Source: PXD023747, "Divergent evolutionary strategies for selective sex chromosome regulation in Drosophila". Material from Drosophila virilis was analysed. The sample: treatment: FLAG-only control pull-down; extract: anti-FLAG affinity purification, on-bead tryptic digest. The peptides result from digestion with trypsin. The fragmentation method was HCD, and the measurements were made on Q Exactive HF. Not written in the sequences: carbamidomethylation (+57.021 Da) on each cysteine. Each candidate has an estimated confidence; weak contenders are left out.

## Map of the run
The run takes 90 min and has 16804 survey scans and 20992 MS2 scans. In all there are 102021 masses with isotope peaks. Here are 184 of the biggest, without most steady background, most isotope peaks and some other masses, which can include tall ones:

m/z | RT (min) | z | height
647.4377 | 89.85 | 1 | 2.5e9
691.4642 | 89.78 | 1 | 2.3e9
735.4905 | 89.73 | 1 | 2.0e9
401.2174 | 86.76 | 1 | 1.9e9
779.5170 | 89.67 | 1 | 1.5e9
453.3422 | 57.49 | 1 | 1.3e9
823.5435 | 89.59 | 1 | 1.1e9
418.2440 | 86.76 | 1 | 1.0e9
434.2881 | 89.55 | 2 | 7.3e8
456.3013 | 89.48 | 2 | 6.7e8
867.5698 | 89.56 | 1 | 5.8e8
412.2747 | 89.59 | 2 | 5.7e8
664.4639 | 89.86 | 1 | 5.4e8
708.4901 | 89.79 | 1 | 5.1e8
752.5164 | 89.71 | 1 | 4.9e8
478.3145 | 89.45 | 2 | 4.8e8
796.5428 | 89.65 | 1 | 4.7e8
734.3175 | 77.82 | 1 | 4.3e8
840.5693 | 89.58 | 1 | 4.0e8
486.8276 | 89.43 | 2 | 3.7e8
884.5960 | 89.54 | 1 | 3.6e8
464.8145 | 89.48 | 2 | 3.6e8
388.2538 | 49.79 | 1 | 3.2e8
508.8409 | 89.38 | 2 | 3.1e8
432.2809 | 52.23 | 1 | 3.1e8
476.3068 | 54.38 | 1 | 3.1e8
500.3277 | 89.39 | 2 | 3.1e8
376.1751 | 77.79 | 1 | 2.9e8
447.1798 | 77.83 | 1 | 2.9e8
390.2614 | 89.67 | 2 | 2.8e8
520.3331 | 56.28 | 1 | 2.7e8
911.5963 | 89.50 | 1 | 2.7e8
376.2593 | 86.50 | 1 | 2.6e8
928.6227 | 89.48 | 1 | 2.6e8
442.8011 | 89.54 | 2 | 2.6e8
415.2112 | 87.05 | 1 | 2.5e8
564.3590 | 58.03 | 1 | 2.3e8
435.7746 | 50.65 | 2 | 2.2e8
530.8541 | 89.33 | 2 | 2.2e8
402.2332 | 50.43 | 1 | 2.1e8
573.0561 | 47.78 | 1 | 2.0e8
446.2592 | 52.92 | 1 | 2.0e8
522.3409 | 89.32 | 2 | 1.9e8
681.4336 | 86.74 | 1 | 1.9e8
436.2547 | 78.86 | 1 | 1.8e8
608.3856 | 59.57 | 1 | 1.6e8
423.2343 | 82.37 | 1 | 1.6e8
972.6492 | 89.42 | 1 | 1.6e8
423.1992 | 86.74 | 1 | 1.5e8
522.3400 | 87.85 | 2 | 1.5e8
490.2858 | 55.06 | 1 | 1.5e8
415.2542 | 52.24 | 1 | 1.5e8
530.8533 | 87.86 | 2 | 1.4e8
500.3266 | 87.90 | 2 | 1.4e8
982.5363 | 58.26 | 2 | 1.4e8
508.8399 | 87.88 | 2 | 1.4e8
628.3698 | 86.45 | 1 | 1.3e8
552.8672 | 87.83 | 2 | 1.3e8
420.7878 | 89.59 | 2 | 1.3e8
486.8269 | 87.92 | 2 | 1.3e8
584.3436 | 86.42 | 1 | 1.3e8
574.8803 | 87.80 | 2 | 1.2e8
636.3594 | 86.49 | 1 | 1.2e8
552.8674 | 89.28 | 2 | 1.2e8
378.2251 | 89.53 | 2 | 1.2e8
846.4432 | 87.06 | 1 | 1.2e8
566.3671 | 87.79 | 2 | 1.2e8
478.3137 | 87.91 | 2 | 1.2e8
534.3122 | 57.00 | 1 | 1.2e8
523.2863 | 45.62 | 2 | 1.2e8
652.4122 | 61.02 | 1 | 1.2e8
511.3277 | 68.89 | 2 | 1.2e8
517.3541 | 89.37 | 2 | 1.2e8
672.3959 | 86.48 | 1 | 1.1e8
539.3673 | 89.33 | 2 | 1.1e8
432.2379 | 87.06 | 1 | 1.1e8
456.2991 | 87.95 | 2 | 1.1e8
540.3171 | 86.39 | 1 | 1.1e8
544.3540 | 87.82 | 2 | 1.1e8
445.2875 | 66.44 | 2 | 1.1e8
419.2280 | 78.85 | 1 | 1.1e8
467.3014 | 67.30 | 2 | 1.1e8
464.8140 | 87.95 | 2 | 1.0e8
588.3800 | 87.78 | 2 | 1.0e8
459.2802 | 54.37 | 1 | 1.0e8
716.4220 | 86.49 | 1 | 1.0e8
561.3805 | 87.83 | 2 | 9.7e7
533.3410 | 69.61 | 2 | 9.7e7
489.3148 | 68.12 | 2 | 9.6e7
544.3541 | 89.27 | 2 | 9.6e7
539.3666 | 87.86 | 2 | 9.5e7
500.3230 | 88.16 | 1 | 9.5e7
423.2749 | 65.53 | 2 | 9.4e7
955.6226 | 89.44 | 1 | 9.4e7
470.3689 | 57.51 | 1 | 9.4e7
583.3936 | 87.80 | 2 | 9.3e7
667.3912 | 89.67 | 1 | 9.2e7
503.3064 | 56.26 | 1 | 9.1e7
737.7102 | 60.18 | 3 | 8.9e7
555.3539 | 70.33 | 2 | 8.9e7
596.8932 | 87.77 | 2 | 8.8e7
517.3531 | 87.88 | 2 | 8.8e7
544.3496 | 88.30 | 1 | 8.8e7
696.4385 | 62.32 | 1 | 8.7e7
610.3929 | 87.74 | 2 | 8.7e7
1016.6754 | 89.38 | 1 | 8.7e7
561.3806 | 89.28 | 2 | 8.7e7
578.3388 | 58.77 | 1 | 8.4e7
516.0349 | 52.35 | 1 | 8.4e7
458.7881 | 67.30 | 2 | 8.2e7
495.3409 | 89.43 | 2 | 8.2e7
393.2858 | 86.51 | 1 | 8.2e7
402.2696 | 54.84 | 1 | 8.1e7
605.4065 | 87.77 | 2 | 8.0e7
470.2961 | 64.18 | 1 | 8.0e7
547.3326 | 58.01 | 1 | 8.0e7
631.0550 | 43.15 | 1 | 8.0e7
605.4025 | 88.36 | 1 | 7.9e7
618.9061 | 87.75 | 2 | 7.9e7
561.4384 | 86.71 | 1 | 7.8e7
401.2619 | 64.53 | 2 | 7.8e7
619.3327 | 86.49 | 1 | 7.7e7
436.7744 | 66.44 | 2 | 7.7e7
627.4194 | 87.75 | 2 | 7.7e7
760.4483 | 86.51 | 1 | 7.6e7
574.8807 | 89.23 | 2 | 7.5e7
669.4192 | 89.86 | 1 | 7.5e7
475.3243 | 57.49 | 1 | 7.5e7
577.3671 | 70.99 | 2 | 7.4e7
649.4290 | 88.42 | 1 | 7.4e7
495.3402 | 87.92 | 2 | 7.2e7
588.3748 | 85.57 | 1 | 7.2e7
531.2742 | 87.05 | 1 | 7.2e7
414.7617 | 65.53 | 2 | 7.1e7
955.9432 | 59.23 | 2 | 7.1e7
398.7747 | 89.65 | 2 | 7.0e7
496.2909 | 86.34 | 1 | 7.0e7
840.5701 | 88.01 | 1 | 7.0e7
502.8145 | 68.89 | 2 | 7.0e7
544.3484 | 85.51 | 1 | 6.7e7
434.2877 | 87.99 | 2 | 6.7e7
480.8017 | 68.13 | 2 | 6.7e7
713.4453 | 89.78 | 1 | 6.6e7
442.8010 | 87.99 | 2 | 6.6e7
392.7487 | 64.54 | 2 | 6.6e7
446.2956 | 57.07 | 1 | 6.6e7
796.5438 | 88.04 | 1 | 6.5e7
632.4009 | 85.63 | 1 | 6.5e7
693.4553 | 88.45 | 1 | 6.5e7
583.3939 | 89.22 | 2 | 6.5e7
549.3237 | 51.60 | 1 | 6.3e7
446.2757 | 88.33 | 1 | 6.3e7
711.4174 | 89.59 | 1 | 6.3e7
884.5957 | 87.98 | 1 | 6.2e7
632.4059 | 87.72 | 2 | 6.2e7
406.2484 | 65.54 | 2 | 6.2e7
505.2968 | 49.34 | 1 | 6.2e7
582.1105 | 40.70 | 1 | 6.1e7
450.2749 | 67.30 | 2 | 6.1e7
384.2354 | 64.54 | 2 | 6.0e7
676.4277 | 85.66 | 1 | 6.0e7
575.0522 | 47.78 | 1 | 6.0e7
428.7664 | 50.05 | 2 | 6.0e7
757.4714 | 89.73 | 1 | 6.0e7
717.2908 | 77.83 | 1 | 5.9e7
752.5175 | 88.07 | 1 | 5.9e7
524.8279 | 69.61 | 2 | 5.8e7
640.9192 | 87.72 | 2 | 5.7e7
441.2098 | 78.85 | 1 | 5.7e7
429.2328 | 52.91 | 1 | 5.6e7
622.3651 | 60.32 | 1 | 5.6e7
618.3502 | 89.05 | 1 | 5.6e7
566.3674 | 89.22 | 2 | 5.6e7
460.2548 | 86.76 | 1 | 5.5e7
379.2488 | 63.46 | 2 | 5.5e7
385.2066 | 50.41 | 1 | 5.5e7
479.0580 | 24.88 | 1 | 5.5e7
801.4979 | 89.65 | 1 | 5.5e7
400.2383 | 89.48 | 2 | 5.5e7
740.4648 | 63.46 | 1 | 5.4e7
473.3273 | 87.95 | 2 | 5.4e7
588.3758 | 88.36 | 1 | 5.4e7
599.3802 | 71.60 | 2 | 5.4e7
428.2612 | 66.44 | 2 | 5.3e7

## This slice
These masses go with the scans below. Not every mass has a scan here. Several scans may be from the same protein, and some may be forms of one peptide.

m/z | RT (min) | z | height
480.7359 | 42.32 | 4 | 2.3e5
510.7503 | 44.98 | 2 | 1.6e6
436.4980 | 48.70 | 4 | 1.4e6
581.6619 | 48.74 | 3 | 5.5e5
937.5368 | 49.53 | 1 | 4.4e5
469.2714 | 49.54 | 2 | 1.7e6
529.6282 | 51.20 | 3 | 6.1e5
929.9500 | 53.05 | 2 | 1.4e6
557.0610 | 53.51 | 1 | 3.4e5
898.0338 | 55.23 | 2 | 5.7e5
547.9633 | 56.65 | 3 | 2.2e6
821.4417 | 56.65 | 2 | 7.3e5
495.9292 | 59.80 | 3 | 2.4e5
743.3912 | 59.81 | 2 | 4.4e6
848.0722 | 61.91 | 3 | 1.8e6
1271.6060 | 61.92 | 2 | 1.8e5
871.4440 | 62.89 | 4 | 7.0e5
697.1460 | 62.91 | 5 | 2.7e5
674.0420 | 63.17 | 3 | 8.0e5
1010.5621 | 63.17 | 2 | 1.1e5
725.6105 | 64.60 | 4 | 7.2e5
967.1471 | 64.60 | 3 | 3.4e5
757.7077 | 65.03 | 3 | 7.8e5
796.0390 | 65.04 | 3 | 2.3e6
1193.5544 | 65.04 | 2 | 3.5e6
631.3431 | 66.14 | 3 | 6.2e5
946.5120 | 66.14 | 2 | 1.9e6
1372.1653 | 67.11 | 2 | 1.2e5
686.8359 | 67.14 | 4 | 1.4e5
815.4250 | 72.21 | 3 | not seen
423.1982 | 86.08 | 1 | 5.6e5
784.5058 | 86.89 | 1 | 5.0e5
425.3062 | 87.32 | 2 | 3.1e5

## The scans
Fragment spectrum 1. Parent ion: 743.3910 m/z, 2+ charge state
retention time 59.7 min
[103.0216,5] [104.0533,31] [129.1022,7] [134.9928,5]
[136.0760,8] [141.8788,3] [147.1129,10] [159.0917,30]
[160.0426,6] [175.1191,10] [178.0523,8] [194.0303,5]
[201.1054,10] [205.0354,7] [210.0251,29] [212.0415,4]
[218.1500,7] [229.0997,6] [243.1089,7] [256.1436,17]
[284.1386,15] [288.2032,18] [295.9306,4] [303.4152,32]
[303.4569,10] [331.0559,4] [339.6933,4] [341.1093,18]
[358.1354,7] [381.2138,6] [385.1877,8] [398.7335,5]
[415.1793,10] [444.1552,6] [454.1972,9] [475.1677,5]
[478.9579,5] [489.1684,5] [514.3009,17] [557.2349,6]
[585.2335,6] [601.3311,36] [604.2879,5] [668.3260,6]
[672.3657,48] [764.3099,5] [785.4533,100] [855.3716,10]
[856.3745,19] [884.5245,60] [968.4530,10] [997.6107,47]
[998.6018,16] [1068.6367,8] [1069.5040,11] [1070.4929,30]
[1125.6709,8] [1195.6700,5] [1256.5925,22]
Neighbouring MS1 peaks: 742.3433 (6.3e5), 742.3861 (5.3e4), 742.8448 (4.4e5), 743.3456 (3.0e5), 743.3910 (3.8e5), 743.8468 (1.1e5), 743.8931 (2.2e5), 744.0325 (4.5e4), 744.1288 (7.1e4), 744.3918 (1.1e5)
Peak annotations:
175.1191,y(1) +R
288.2032,y(2) +I
514.3009,y(4) +PE
601.3311,y(5) +S
672.3657,y(6) +A
785.4533,y(7) +L
884.5245,y(8) +V
997.6107,y(9) +L
1068.6367,y(10) +A
1125.6709,y(11) +G
489.1684,b(5)
585.2335,b(6)-NH3
243.1089,NGA internal
358.1354,DNGA internal
104.0533,Imm-M
Candidates, best first:
* MDNGALVLASPEIR (prob. 99%)
Probably mixed in: MPWTITEEDYAK, charge 2, m/z 742.34; its peaks: y(1) 147.1129, y(2) 218.1500, b(2) 229.0997, y(3) 381.2138, b(3) 415.1793, y(7) 855.3716, y(8) 968.4530, y(9) 1069.5040

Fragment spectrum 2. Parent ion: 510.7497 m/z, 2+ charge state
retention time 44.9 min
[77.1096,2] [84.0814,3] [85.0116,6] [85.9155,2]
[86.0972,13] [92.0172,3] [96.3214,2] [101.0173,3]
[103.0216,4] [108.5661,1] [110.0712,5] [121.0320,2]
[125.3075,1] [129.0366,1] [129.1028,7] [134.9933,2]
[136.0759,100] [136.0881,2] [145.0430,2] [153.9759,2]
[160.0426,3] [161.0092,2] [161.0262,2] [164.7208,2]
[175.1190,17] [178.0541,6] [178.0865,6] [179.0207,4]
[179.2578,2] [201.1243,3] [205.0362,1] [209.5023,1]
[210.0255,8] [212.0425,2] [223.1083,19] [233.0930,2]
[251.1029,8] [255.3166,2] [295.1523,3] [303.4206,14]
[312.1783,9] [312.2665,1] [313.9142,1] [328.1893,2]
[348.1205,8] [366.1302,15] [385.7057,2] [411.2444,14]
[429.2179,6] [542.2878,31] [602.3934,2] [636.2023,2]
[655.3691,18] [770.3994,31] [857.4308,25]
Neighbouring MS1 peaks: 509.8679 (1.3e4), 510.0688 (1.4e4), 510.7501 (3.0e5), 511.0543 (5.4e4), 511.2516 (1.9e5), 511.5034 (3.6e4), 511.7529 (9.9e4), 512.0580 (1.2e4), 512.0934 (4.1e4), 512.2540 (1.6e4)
Peak annotations:
175.1190,y(1) +R
312.1783,y(2) +H
411.2444,y(3) +V
542.2878,y(4) +M
655.3691,y(5) +I
328.1893,y(5) 2+
770.3994,y(6) +D
385.7057,y(6) 2+
857.4308,y(7) +S
429.2179,y(7) 2+
251.1029,b(2) +YS
366.1302,b(3) +D
295.1523,y(2)-NH3
233.0930,b(2)-H2O
348.1205,b(3)-H2O
223.1083,a(2)
86.0972,Imm-L/I
110.0712,Imm-H
136.0759,Imm-Y
Candidates, best first:
* YSDIMVHR (prob. 99%)

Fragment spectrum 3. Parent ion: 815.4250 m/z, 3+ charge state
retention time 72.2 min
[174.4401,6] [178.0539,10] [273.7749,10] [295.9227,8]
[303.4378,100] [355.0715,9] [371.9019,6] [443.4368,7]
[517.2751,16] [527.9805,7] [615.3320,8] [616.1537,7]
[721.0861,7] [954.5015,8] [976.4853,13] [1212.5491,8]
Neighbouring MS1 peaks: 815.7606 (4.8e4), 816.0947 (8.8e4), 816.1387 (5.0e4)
Peak annotations:
517.2751,y(5)
976.4853,y(9)
615.3320,b(5)
954.5015,b(8) +PEL
Candidates, best first:
* RIDMVPELLSSNLCSLVGGVER (prob. 60%)
* none of these (prob. 40%)

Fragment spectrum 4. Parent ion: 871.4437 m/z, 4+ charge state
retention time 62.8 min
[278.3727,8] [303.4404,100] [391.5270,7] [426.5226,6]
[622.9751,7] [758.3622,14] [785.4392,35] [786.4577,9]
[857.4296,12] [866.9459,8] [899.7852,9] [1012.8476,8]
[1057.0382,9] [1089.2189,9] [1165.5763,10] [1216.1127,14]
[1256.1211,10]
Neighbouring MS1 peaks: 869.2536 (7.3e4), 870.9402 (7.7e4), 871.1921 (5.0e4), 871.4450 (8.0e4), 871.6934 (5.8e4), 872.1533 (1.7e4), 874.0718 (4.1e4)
Peak annotations:
785.4392,y(7)
1256.1211,y(22) 2+
758.3622,b(7)
857.4296,b(8) +V
1057.0382,b(19) 2+
Candidates, best first:
* RMDNGALVLASPEIRFQVDSETHEPLEVEAK with an M+2 precursor (prob. 60%)
* none of these (prob. 40%)

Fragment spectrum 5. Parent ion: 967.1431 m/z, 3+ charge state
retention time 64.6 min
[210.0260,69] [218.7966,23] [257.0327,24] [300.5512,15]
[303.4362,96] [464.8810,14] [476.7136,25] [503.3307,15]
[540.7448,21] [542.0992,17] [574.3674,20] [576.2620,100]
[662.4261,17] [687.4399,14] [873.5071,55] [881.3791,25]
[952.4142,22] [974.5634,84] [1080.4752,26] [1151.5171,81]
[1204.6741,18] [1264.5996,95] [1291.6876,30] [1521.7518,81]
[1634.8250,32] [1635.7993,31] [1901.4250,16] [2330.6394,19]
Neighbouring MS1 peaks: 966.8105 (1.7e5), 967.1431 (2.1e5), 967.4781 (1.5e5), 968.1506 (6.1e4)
Peak annotations:
503.3307,y(4)
574.3674,y(5) +A
974.5634,y(9)
1291.6876,y(12) +STE
1521.7518,y(14) +DD
1634.8250,y(15) +I
881.3791,b(7)
952.4142,b(8) +A
476.7136,b(8) 2+
1080.4752,b(9) +Q
540.7448,b(9) 2+
1151.5171,b(10) +A
576.2620,b(10) 2+
1264.5996,b(11) +L
Candidates, best first:
* RAMTYEEAQALIDDSTETGEIAKSLR with an M+1 precursor (prob. 99%)

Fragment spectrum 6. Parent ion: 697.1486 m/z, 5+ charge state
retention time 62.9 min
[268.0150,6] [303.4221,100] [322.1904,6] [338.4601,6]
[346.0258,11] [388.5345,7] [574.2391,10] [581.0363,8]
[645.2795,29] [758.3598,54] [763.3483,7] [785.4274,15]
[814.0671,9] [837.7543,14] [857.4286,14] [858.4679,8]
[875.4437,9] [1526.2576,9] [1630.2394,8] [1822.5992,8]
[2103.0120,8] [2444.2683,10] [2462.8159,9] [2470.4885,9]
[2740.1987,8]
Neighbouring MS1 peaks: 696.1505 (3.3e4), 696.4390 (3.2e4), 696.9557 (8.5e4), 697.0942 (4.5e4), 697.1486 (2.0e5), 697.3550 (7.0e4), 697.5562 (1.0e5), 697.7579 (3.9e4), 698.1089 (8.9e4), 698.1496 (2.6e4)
Peak annotations:
574.2391,b(5)
645.2795,b(6) +A
758.3598,b(7) +L
857.4286,b(8) +V
Candidates, best first:
* RMDNGALVLASPEIRFQ(deam)VDSETHEPLEVEAK (prob. 35%)
* RMDNGALVLASPEIRFQVDSETHEPLEVEAK with an M+1 precursor (prob. 25%)
* none of these (prob. 40%)

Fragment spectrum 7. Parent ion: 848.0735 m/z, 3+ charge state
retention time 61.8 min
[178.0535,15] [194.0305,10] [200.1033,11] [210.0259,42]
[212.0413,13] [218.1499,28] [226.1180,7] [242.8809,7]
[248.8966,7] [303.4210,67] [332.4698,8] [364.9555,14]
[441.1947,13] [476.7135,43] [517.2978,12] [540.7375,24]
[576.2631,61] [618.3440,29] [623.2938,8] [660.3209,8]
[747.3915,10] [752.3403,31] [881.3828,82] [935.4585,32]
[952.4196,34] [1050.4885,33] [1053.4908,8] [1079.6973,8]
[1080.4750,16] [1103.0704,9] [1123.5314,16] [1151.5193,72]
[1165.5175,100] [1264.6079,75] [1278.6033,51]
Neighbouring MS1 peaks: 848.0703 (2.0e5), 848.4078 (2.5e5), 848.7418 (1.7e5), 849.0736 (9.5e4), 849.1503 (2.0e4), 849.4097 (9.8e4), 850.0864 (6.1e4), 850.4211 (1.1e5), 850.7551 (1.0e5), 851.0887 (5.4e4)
Peak annotations:
218.1499,y(2) +AK
517.2978,y(5) +GEI
618.3440,y(6) +T
747.3915,y(7) +E
935.4585,y(9) +ST
1050.4885,y(10) +D
1165.5175,y(11) +D
1278.6033,y(12) +I
623.2938,b(5)
752.3403,b(6) +E
881.3828,b(7) +E
441.1947,b(7) 2+
952.4196,b(8) +A
476.7135,b(8) 2+
1080.4750,b(9) +Q
540.7375,b(9) 2+
1151.5193,b(10) +A
576.2631,b(10) 2+
1264.6079,b(11) +L
200.1033,AQ internal
Candidates, best first:
* RAMTYEEAQALIDDSTETGEIAK (prob. 99%)

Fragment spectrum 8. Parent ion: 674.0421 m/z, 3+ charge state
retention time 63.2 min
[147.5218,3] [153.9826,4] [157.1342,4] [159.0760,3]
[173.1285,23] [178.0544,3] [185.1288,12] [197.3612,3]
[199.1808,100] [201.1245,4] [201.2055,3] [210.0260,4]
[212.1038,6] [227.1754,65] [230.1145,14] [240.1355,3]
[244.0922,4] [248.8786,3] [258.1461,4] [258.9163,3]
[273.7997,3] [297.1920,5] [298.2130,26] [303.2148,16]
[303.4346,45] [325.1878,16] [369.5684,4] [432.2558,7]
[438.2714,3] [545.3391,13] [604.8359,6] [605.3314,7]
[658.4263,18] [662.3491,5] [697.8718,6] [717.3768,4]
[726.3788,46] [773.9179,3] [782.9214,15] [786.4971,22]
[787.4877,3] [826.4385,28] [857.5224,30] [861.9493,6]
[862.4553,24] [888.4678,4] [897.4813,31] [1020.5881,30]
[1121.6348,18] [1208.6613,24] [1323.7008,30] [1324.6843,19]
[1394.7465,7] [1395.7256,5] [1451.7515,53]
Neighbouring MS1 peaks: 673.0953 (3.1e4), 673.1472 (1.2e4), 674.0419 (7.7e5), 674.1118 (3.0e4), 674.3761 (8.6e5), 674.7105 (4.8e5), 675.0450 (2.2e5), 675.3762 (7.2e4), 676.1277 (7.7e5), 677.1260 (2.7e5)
Peak annotations:
303.2148,y(2) +RK
432.2558,y(3) +E
545.3391,y(4) +L
658.4263,y(5) +L
857.5224,y(7) +AQ
1020.5881,y(8) +Y
1121.6348,y(9) +T
1208.6613,y(10) +S
604.8359,y(10) 2+
1323.7008,y(11) +D
662.3491,y(11) 2+
1394.7465,y(12) +A
697.8718,y(12) 2+
1451.7515,y(13) +G
726.3788,y(13) 2+
782.9214,y(14) 2+ +I
826.4385,y(15) 2+ +S
861.9493,y(16) 2+ +A
897.4813,y(17) 2+ +A
227.1754,b(2) +LL
298.2130,b(3) +A
717.3768,y(13)-H2O 2+
773.9179,y(14)-H2O 2+
888.4678,y(17)-H2O 2+
438.2714,b(5)-H2O
199.1808,a(2)
157.1342,LA-CO internal
159.0760,AS internal
173.1285,SI-CO internal
185.1288,LA internal
201.1245,SI internal
212.1038,AAS-H2O internal
230.1145,AAS internal
240.1355,SIG-H2O internal
244.0922,GAD internal
258.1461,SIG internal
Candidates, best first:
* LLAASIGADSTYAQLLERK (prob. 99%)

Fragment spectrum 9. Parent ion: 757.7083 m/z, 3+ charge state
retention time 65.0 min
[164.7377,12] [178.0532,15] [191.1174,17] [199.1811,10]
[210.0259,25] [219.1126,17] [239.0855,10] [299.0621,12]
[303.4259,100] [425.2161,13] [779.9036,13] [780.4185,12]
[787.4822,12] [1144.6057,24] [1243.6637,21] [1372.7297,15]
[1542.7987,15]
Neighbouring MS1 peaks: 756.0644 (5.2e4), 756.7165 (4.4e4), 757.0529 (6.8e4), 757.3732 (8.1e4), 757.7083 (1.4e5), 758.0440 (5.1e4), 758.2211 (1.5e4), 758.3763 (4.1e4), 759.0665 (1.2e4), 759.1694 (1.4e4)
Peak annotations:
787.4822,y(7)
1144.6057,y(10) +DNQ
1243.6637,y(11) +V
1372.7297,y(12) +E
779.9036,y(13) 2+ +W
219.1126,b(2) +FA
191.1174,a(2)
Candidates, best first:
* FAFSCVWEVDNQANVLSKR with an M+1 precursor (prob. 90%)

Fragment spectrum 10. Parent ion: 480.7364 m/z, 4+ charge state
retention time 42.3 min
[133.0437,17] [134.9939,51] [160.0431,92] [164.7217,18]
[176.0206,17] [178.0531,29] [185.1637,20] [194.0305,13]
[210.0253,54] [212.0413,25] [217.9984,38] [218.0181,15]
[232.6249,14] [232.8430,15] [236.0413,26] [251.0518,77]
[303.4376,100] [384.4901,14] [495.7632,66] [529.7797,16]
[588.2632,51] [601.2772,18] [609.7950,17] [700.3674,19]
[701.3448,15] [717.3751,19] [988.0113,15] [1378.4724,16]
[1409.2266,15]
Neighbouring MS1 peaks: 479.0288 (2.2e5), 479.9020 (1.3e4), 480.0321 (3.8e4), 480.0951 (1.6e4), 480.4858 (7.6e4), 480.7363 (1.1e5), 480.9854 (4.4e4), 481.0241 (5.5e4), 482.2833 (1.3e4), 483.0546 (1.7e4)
Peak annotations:
717.3751,y(5)
529.7797,y(8) 2+ +NNL
609.7950,y(9) 2+ +C
588.2632,b(5)
701.3448,b(6) +L
601.2772,y(9)-NH3 2+
133.0437,Imm-C(cam)
Candidates, best first:
* KSNEELCNNLNYRHK with an M+1 precursor (prob. 90%)

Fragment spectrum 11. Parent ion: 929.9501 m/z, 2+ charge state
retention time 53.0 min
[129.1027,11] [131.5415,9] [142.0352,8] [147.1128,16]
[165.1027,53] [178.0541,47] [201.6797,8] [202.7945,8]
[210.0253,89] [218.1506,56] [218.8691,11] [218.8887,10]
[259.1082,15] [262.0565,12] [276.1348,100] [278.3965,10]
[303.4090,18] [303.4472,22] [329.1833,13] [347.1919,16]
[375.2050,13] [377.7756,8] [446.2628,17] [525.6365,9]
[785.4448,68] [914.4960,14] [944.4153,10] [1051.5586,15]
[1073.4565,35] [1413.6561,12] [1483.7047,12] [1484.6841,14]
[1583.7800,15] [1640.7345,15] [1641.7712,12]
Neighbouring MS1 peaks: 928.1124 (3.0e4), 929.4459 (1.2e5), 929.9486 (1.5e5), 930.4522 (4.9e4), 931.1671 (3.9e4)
Peak annotations:
147.1128,y(1) +K
218.1506,y(2) +A
347.1919,y(3) +E
446.2628,y(4) +V
785.4448,y(7) +PLE
914.4960,y(8) +E
1051.5586,y(9) +H
1483.7047,y(13)
276.1348,b(2) +FQ
375.2050,b(3) +V
944.4153,b(8)
1073.4565,b(9) +E
1640.7345,b(14)
129.1027,y(1)-H2O
329.1833,y(3)-H2O
259.1082,b(2)-NH3
Candidates, best first:
* FQVDSETHEPLEVEAK with an M+1 precursor (prob. 99%)

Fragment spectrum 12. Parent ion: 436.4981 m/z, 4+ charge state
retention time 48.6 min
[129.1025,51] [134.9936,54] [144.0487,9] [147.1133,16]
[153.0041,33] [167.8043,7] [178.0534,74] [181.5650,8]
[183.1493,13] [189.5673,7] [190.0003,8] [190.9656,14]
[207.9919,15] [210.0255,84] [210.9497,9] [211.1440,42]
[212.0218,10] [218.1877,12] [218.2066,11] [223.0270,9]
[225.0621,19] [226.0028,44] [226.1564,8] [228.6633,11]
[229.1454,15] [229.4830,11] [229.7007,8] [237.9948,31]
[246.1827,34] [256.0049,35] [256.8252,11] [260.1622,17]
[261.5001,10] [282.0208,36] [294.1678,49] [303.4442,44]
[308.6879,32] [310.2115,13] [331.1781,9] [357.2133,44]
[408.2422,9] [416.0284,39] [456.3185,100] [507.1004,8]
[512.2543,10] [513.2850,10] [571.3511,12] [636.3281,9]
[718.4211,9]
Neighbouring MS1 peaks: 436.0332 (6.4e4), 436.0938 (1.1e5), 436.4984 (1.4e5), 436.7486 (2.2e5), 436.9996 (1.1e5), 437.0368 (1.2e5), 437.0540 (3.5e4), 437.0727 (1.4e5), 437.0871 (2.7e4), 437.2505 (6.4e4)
Peak annotations:
147.1133,y(1) +K
246.1827,y(2) +V
456.3185,y(4) +PL
228.6633,y(4) 2+
571.3511,y(5) +D
718.4211,y(6) +F
294.1678,b(2) +RH
260.1622,b(4) 2+ +PK
308.6879,b(5) 2+ +P
357.2133,b(6) 2+ +P
513.2850,b(9) 2+ +PTN
129.1025,y(1)-H2O
310.2115,PLV internal
Candidates, best first:
* RHPKPPPTNFDPLVK (prob. 99%)

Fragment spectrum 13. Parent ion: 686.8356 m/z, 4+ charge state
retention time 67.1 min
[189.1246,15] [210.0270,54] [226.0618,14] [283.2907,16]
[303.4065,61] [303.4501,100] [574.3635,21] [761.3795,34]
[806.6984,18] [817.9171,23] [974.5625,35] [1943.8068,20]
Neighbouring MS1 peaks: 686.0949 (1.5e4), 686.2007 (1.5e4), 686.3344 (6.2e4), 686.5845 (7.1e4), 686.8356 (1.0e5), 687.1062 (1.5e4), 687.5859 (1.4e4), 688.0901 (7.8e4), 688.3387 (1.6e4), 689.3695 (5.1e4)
Peak annotations:
574.3635,y(5)
974.5625,y(9)
761.3795,y(14) 2+
817.9171,y(15) 2+ +I
Candidates, best first:
* AMTYEEAQALIDDSTETGEIAKSLR with an M+2 precursor (prob. 60%)
* none of these (prob. 40%)

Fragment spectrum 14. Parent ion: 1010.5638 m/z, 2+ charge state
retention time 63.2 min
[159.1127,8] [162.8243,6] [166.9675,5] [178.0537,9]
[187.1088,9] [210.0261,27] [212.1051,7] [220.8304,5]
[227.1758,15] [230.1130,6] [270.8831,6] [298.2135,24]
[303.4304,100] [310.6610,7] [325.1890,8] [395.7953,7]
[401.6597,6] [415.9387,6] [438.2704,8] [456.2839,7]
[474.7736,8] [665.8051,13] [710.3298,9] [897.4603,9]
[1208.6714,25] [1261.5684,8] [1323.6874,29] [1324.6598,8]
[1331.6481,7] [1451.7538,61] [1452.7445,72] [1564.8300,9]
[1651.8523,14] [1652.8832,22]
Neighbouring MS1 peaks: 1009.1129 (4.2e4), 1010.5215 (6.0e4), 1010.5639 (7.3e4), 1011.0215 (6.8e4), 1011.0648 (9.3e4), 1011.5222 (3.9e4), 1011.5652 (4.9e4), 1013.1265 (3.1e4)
Same neutral mass as scan 8, at another charge and at about the same time. The peaks in common include that scan's b(2), b(3), y(10), y(11) and y(13).
Peak annotations:
1208.6714,y(10)
1323.6874,y(11) +D
1451.7538,y(13) +GA
1564.8300,y(14) +I
1651.8523,y(15) +S
897.4603,y(17) 2+ +AA
227.1758,b(2) +LL
298.2135,b(3) +A
456.2839,b(5) +AS
438.2704,b(5)-H2O
212.1051,AAS-H2O internal
230.1130,AAS internal
Candidates, best first:
* LLAASIGADSTYAQLLERK (prob. 90%)

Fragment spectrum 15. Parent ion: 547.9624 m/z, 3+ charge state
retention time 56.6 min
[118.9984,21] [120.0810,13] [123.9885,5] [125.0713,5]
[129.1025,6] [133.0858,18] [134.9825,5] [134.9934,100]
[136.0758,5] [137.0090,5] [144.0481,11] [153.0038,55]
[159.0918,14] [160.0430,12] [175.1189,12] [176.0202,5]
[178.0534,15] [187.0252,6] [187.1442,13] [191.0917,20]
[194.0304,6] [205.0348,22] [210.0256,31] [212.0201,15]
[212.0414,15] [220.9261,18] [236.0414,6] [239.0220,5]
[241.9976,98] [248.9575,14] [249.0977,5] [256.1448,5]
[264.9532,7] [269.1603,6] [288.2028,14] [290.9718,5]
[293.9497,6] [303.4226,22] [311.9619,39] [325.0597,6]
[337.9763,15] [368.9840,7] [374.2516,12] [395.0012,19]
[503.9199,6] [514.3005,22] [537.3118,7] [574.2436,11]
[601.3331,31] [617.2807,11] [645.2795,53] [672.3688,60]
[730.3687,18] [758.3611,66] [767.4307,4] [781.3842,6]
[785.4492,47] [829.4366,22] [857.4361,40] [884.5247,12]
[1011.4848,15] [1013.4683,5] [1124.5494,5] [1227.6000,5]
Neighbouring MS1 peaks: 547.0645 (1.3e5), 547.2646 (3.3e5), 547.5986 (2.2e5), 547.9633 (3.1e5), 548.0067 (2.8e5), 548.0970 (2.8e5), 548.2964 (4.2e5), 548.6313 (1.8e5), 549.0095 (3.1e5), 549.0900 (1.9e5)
Against scan 1, this peptide measures about 156.10 Da heavier. The peaks in common include that scan's y(1), y(2), y(4), y(5), y(6), y(7) and y(8). Moved by the same mass: that scan's b(5) to 645.2795 (b(6) here).
Peak annotations:
175.1189,y(1) +R
288.2028,y(2) +I
514.3005,y(4) +PE
601.3331,y(5) +S
672.3688,y(6) +A
785.4492,y(7) +L
884.5247,y(8) +V
574.2436,b(5)
645.2795,b(6) +A
758.3611,b(7) +L
857.4361,b(8) +V
767.4307,y(7)-H2O
617.2807,a(6)
730.3687,a(7)
829.4366,a(8)
Candidates, best first:
* RMDNGALVLASPEIR (prob. 99%)

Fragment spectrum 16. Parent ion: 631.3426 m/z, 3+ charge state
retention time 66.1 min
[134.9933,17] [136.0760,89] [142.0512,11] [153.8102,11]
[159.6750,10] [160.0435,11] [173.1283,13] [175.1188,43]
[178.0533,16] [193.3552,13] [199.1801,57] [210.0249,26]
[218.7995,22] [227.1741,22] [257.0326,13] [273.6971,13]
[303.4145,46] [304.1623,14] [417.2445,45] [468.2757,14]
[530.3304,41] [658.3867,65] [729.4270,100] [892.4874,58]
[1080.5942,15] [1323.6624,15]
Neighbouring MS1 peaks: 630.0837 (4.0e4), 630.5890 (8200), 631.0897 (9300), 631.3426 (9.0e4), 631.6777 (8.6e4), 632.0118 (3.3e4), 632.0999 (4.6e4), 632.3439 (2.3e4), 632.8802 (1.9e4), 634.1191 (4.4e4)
Relative to scan 8, the neutral mass is about 128.10 Da lighter. Recurring here: scan 8's b(2). Shifted by that mass: scan 8's y(2) to 175.1188 (y(1) here), y(3) to 304.1623 (y(2) here), y(4) to 417.2445 (y(3) here), y(5) to 530.3304 (y(4) here), y(7) to 729.4270 (y(6) here).
Peak annotations:
175.1188,y(1) +R
304.1623,y(2) +E
417.2445,y(3) +L
530.3304,y(4) +L
658.3867,y(5) +Q
729.4270,y(6) +A
892.4874,y(7) +Y
1323.6624,y(12)
227.1741,b(2) +LL
199.1801,a(2)
136.0760,Imm-Y
Candidates, best first:
* LLAASIGADSTYAQLLER (prob. 99%)

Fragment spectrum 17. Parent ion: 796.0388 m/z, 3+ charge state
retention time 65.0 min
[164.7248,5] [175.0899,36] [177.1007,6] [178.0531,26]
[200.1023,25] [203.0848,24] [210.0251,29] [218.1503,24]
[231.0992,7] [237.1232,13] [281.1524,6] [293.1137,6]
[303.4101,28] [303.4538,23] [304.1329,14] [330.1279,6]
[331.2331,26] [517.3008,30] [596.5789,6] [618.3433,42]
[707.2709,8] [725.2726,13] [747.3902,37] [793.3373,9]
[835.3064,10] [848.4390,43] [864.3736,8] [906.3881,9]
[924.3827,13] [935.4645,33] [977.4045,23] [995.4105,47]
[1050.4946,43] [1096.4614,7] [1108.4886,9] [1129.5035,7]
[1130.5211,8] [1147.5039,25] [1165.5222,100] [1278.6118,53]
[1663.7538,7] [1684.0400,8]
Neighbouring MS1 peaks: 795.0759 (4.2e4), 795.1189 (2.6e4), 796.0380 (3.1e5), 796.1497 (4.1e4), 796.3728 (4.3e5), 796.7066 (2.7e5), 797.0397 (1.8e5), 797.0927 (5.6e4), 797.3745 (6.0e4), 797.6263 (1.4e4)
Compared with scan 7, the neutral mass is about 156.10 Da lighter. The peaks in common include that scan's y(2), y(5), y(6), y(7), y(9), y(10), y(11) and y(12). Moved by the same mass: scan 7's b(7) to 725.2726 (b(6) here), b(9) to 924.3827 (b(8) here), b(10) to 995.4105 (b(9) here), b(11) to 1108.4886 (b(10) here).
Peak annotations:
218.1503,y(2) +AK
331.2331,y(3) +I
517.3008,y(5) +GE
618.3433,y(6) +T
747.3902,y(7) +E
848.4390,y(8) +T
935.4645,y(9) +S
1050.4946,y(10) +D
1165.5222,y(11) +D
1278.6118,y(12) +I
203.0848,b(2) +AM
304.1329,b(3) +T
725.2726,b(6) +YEE
924.3827,b(8) +AQ
995.4105,b(9) +A
1108.4886,b(10) +L
1147.5039,y(11)-H2O
707.2709,b(6)-H2O
977.4045,b(9)-H2O
175.0899,a(2)
200.1023,AQ internal
231.0992,TE internal
293.1137,YE internal
330.1279,EEA internal
Candidates, best first:
* AMTYEEAQALIDDSTETGEIAK (prob. 99%)

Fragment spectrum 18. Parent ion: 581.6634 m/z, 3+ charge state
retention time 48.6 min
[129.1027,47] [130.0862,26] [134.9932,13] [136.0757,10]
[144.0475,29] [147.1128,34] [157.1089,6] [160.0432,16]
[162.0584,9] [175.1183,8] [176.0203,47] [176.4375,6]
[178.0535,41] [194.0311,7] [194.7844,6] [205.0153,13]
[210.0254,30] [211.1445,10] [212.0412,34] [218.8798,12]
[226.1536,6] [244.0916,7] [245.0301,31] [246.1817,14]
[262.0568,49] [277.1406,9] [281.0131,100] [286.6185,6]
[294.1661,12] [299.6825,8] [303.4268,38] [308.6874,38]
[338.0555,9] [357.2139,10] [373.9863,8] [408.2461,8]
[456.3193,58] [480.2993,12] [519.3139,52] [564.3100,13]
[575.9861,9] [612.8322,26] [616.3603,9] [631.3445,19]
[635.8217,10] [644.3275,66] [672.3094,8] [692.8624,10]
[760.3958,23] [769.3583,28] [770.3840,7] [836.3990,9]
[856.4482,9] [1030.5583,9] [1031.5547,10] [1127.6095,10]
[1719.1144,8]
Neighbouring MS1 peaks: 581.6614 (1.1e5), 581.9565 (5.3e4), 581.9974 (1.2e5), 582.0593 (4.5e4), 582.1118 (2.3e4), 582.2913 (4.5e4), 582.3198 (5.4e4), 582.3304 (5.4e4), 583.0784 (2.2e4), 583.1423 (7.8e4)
Same neutral mass as scan 12, at another charge and at about the same time. Recurring here: scan 12's b(2), b(5) 2+, b(6) 2+, y(1), y(2) and y(4).
Peak annotations:
147.1128,y(1) +K
246.1817,y(2) +V
456.3193,y(4) +PL
1030.5583,y(9)
1127.6095,y(10) +P
564.3100,y(10) 2+
612.8322,y(11) 2+ +P
294.1661,b(2) +RH
519.3139,b(4) +PK
616.3603,b(5) +P
308.6874,b(5) 2+
357.2139,b(6) 2+ +P
644.3275,b(11) 2+
692.8624,b(12) 2+ +P
129.1027,y(1)-H2O
130.0862,y(1)-NH3
277.1406,b(2)-NH3
299.6825,b(5)-H2O 2+
635.8217,b(11)-NH3 2+
575.9861,precursor-NH3 3+
1031.5547,y(9) iso1
Candidates, best first:
* RHPKPPPTNFDPLVK (prob. 99%)

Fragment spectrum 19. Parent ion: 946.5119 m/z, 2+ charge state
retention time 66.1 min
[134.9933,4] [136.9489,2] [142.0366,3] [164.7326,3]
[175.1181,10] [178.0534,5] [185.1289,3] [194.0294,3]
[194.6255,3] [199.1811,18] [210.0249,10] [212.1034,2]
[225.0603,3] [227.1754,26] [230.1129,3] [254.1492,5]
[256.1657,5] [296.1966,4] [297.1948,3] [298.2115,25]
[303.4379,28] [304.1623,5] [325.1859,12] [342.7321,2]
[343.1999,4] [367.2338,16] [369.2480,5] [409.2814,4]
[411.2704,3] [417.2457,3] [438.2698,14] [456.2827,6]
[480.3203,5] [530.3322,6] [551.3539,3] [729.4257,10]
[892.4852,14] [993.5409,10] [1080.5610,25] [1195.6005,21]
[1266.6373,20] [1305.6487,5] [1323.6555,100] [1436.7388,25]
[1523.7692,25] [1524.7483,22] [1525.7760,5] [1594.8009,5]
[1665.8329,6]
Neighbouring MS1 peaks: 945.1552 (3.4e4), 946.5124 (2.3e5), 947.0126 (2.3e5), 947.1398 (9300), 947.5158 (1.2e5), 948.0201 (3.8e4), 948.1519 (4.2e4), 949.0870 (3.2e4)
The same neutral mass as scan 16, in a different charge state and at about the same time. Recurring here: that scan's b(2), y(1), y(2), y(3), y(4), y(6), y(7) and y(12).
Peak annotations:
175.1181,y(1) +R
304.1623,y(2) +E
417.2457,y(3) +L
530.3322,y(4) +L
729.4257,y(6) +AQ
892.4852,y(7) +Y
993.5409,y(8) +T
1080.5610,y(9) +S
1195.6005,y(10) +D
1266.6373,y(11) +A
1323.6555,y(12) +G
1436.7388,y(13) +I
1523.7692,y(14) +S
1594.8009,y(15) +A
1665.8329,y(16) +A
227.1754,b(2) +LL
298.2115,b(3) +A
369.2480,b(4) +A
456.2827,b(5) +S
1305.6487,y(12)-H2O
438.2698,b(5)-H2O
551.3539,b(6)-H2O
199.1811,a(2)
185.1289,LA internal
212.1034,AAS-H2O internal
230.1129,AAS internal
256.1657,LAA internal
343.1999,LAAS internal
Candidates, best first:
* LLAASIGADSTYAQLLER (prob. 99%)

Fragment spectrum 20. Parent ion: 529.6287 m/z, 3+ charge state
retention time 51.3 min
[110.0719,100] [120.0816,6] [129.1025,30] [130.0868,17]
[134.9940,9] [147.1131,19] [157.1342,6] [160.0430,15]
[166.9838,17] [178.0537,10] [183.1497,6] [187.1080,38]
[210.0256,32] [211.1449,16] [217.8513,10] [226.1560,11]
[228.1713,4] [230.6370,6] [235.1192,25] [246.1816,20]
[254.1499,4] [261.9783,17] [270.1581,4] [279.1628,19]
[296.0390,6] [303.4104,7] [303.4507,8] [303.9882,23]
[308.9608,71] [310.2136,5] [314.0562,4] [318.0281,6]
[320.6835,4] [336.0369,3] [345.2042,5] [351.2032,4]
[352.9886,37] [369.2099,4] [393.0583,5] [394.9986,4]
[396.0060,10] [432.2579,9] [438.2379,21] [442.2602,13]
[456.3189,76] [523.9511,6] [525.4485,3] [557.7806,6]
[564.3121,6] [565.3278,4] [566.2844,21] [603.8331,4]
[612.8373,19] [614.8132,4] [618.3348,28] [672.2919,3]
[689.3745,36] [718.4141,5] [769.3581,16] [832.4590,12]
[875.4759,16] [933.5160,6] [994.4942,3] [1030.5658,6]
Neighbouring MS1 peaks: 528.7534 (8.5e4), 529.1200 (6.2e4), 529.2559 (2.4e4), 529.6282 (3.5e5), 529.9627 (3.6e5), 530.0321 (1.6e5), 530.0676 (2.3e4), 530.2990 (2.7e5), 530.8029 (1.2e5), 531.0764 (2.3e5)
Compared with scan 12, the neutral mass is about 156.10 Da lighter. Recurring here: that scan's y(1), y(2), y(4) and y(6). Moved by the same mass, divided by the ion's charge: that scan's b(5) 2+ to 230.6370 (b(4) 2+ here), b(6) 2+ to 279.1628 (b(5) 2+ here).
Peak annotations:
147.1131,y(1) +K
246.1816,y(2) +V
456.3189,y(4) +PL
718.4141,y(6) +FD
832.4590,y(7) +N
933.5160,y(8) +T
1030.5658,y(9) +P
564.3121,y(10) 2+ +P
612.8373,y(11) 2+ +P
235.1192,b(2) +HP
230.6370,b(4) 2+ +KP
279.1628,b(5) 2+ +P
566.2844,b(10) 2+
614.8132,b(11) 2+ +P
129.1025,y(1)-H2O
130.0868,y(1)-NH3
228.1713,y(2)-H2O
603.8331,y(11)-H2O 2+
345.2042,b(3)-H2O
442.2602,b(4)-H2O
270.1581,b(5)-H2O 2+
369.2099,b(7)-H2O 2+
523.9511,precursor-NH3 3+
183.1497,PL-CO internal
211.1449,PL internal
226.1560,PK internal
310.2136,PLV internal
110.0719,Imm-H
120.0816,Imm-F
Candidates, best first:
* HPKPPPTNFDPLVK (prob. 99%)

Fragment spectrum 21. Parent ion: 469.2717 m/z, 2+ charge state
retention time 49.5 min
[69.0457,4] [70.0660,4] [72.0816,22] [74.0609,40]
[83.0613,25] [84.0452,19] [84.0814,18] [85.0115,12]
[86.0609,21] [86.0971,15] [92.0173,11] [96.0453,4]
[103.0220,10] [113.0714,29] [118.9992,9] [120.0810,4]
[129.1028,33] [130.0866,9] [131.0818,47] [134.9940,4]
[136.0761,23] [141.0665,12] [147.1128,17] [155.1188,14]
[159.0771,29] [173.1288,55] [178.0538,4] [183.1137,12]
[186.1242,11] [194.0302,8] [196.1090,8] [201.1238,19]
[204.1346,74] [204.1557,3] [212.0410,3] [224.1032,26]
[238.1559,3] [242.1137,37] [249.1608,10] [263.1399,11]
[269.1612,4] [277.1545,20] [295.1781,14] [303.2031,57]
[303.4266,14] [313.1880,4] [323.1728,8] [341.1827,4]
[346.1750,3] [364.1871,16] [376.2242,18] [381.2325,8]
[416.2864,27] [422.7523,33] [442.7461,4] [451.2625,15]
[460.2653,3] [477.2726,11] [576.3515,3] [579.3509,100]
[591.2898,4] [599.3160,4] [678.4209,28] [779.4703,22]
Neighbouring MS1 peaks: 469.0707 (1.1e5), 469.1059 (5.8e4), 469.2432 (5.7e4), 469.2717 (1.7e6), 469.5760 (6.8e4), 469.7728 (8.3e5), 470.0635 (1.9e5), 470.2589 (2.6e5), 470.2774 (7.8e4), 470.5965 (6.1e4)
Peak annotations:
147.1128,y(1) +K
204.1346,y(2) +G
303.2031,y(3) +V
416.2864,y(4) +L
579.3509,y(5) +Y
678.4209,y(6) +V
779.4703,y(7) +T
159.0771,b(2) +GT
129.1028,y(1)-H2O
130.0866,y(1)-NH3
186.1242,y(2)-H2O
381.2325,y(7)-H2O 2+
141.0665,b(2)-H2O
242.1137,b(3)-H2O
341.1827,b(4)-H2O
131.0818,a(2)
460.2653,precursor-H2O 2+
173.1288,TV-CO internal
183.1137,TV-H2O internal
201.1238,TV internal
249.1608,YL-CO internal
263.1399,VY internal
277.1545,YL internal
346.1750,TVY-H2O internal
364.1871,TVY internal
376.2242,VYL internal
477.2726,TVYL internal
72.0816,Imm-V
74.0609,Imm-T
84.0814,Imm-K-NH3
86.0971,Imm-L/I
136.0761,Imm-Y
Candidates, best first:
* GTTVYLVGK (prob. 99%)

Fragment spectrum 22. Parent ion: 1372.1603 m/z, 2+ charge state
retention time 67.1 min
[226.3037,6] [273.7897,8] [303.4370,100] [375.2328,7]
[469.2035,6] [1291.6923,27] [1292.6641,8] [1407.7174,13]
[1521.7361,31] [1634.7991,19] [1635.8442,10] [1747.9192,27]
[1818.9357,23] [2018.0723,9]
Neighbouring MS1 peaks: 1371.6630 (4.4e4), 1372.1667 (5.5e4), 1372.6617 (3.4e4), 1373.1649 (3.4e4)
Peak annotations:
375.2328,y(3) +SLR
1291.6923,y(12)
1521.7361,y(14) +DD
1634.7991,y(15) +I
1747.9192,y(16) +L
1818.9357,y(17) +A
2018.0723,y(19) +AQ
Candidates, best first:
* AMTYEEAQALIDDSTETGEIAKSLR with an M+1 precursor (prob. 90%)

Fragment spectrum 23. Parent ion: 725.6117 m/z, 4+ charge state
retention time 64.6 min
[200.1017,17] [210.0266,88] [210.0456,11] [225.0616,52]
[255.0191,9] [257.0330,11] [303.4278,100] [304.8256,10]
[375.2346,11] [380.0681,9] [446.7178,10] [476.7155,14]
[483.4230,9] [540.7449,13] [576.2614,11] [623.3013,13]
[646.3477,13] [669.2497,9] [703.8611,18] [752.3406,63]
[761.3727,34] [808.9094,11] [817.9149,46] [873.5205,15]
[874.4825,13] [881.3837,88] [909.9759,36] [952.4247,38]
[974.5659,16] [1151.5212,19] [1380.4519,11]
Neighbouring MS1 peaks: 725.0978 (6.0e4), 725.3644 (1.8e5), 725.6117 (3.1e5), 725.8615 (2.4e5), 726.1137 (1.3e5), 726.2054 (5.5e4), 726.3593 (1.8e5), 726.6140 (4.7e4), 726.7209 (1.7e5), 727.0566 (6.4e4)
Peak annotations:
375.2346,y(3) +SLR
873.5205,y(8)
974.5659,y(9) +T
646.3477,y(12) 2+ +STE
703.8611,y(13) 2+ +D
761.3727,y(14) 2+ +D
817.9149,y(15) 2+ +I
909.9759,y(17) 2+ +AL
623.3013,b(5)
752.3406,b(6) +E
881.3837,b(7) +E
952.4247,b(8) +A
476.7155,b(8) 2+
540.7449,b(9) 2+ +Q
1151.5212,b(10) +A
576.2614,b(10) 2+
808.9094,y(15)-H2O 2+
200.1017,AQ internal
Candidates, best first:
* RAMTYEEAQALIDDSTETGEIAKSLR with an M+1 precursor (prob. 99%)

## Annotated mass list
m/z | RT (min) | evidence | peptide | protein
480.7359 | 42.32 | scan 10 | KSNEELCNNLNYRHK with an M+1 precursor | Exosome complex exonuclease RRP44 (B4LXN5)
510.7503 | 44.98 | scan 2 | YSDIMVHR | Exosome complex exonuclease RRP44 (B4LXN5)
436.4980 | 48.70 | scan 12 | RHPKPPPTNFDPLVK | Exosome complex exonuclease RRP44 (B4LXN5)
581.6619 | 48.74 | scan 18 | RHPKPPPTNFDPLVK | Exosome complex exonuclease RRP44 (B4LXN5)
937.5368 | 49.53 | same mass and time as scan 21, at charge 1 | GTTVYLVGK | Exosome complex exonuclease RRP44 (B4LXN5)
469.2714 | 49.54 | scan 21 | GTTVYLVGK | Exosome complex exonuclease RRP44 (B4LXN5)
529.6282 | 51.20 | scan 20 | HPKPPPTNFDPLVK | Exosome complex exonuclease RRP44 (B4LXN5)
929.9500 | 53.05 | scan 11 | FQVDSETHEPLEVEAK with an M+1 precursor | Exosome complex exonuclease RRP44 (B4LXN5)
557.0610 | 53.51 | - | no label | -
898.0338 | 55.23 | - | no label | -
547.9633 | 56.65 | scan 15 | RMDNGALVLASPEIR | Exosome complex exonuclease RRP44 (B4LXN5)
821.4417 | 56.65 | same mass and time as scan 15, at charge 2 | RMDNGALVLASPEIR | Exosome complex exonuclease RRP44 (B4LXN5)
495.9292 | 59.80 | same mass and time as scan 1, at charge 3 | MDNGALVLASPEIR | Exosome complex exonuclease RRP44 (B4LXN5)
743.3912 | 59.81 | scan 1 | MDNGALVLASPEIR | Exosome complex exonuclease RRP44 (B4LXN5)
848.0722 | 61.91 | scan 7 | RAMTYEEAQALIDDSTETGEIAK | Exosome complex exonuclease RRP44 (B4LXN5)
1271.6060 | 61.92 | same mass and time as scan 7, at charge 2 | RAMTYEEAQALIDDSTETGEIAK | Exosome complex exonuclease RRP44 (B4LXN5)
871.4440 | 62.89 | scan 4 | RMDNGALVLASPEIRFQVDSETHEPLEVEAK with an M+2 precursor (uncertain) | Exosome complex exonuclease RRP44 (B4LXN5), if the peptide is right
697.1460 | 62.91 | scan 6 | RMDNGALVLASPEIRFQ(deam)VDSETHEPLEVEAK (only a guess) | Exosome complex exonuclease RRP44 (B4LXN5), if the peptide is right
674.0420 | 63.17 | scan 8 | LLAASIGADSTYAQLLERK | Exosome complex exonuclease RRP44 (B4LXN5)
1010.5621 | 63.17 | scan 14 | LLAASIGADSTYAQLLERK | Exosome complex exonuclease RRP44 (B4LXN5)
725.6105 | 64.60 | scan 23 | RAMTYEEAQALIDDSTETGEIAKSLR with an M+1 precursor | Exosome complex exonuclease RRP44 (B4LXN5)
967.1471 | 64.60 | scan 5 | RAMTYEEAQALIDDSTETGEIAKSLR with an M+1 precursor | Exosome complex exonuclease RRP44 (B4LXN5)
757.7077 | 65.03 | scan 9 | FAFSCVWEVDNQANVLSKR with an M+1 precursor | Exosome complex exonuclease RRP44 (B4LXN5)
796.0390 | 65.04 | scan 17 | AMTYEEAQALIDDSTETGEIAK | Exosome complex exonuclease RRP44 (B4LXN5)
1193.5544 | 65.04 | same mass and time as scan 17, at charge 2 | AMTYEEAQALIDDSTETGEIAK | Exosome complex exonuclease RRP44 (B4LXN5)
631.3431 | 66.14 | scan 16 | LLAASIGADSTYAQLLER | Exosome complex exonuclease RRP44 (B4LXN5)
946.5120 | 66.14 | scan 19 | LLAASIGADSTYAQLLER | Exosome complex exonuclease RRP44 (B4LXN5)
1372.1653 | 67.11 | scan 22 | AMTYEEAQALIDDSTETGEIAKSLR with an M+1 precursor | Exosome complex exonuclease RRP44 (B4LXN5)
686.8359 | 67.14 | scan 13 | AMTYEEAQALIDDSTETGEIAKSLR with an M+2 precursor (uncertain) | Exosome complex exonuclease RRP44 (B4LXN5), if the peptide is right
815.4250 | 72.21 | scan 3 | RIDMVPELLSSNLCSLVGGVER (uncertain) | Exosome complex exonuclease RRP44 (B4LXN5), if the peptide is right
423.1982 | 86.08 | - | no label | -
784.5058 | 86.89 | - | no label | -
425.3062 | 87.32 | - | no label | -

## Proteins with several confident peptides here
- Scans 1, 2, 5, 7, 8, 9, 10, 11, 12, 14, 15, 16, 17, 18, 19, 20, 21, 22 and 23: 15 peptides of Exosome complex exonuclease RRP44 (Dvir\GJ23805, B4LXN5). These scans cover residues 533-541, 564-582, 592-617, 630-660, 696-710 and 790-830 of its 979 residues. Scans 3, 4, 6 and 13 may belong here too.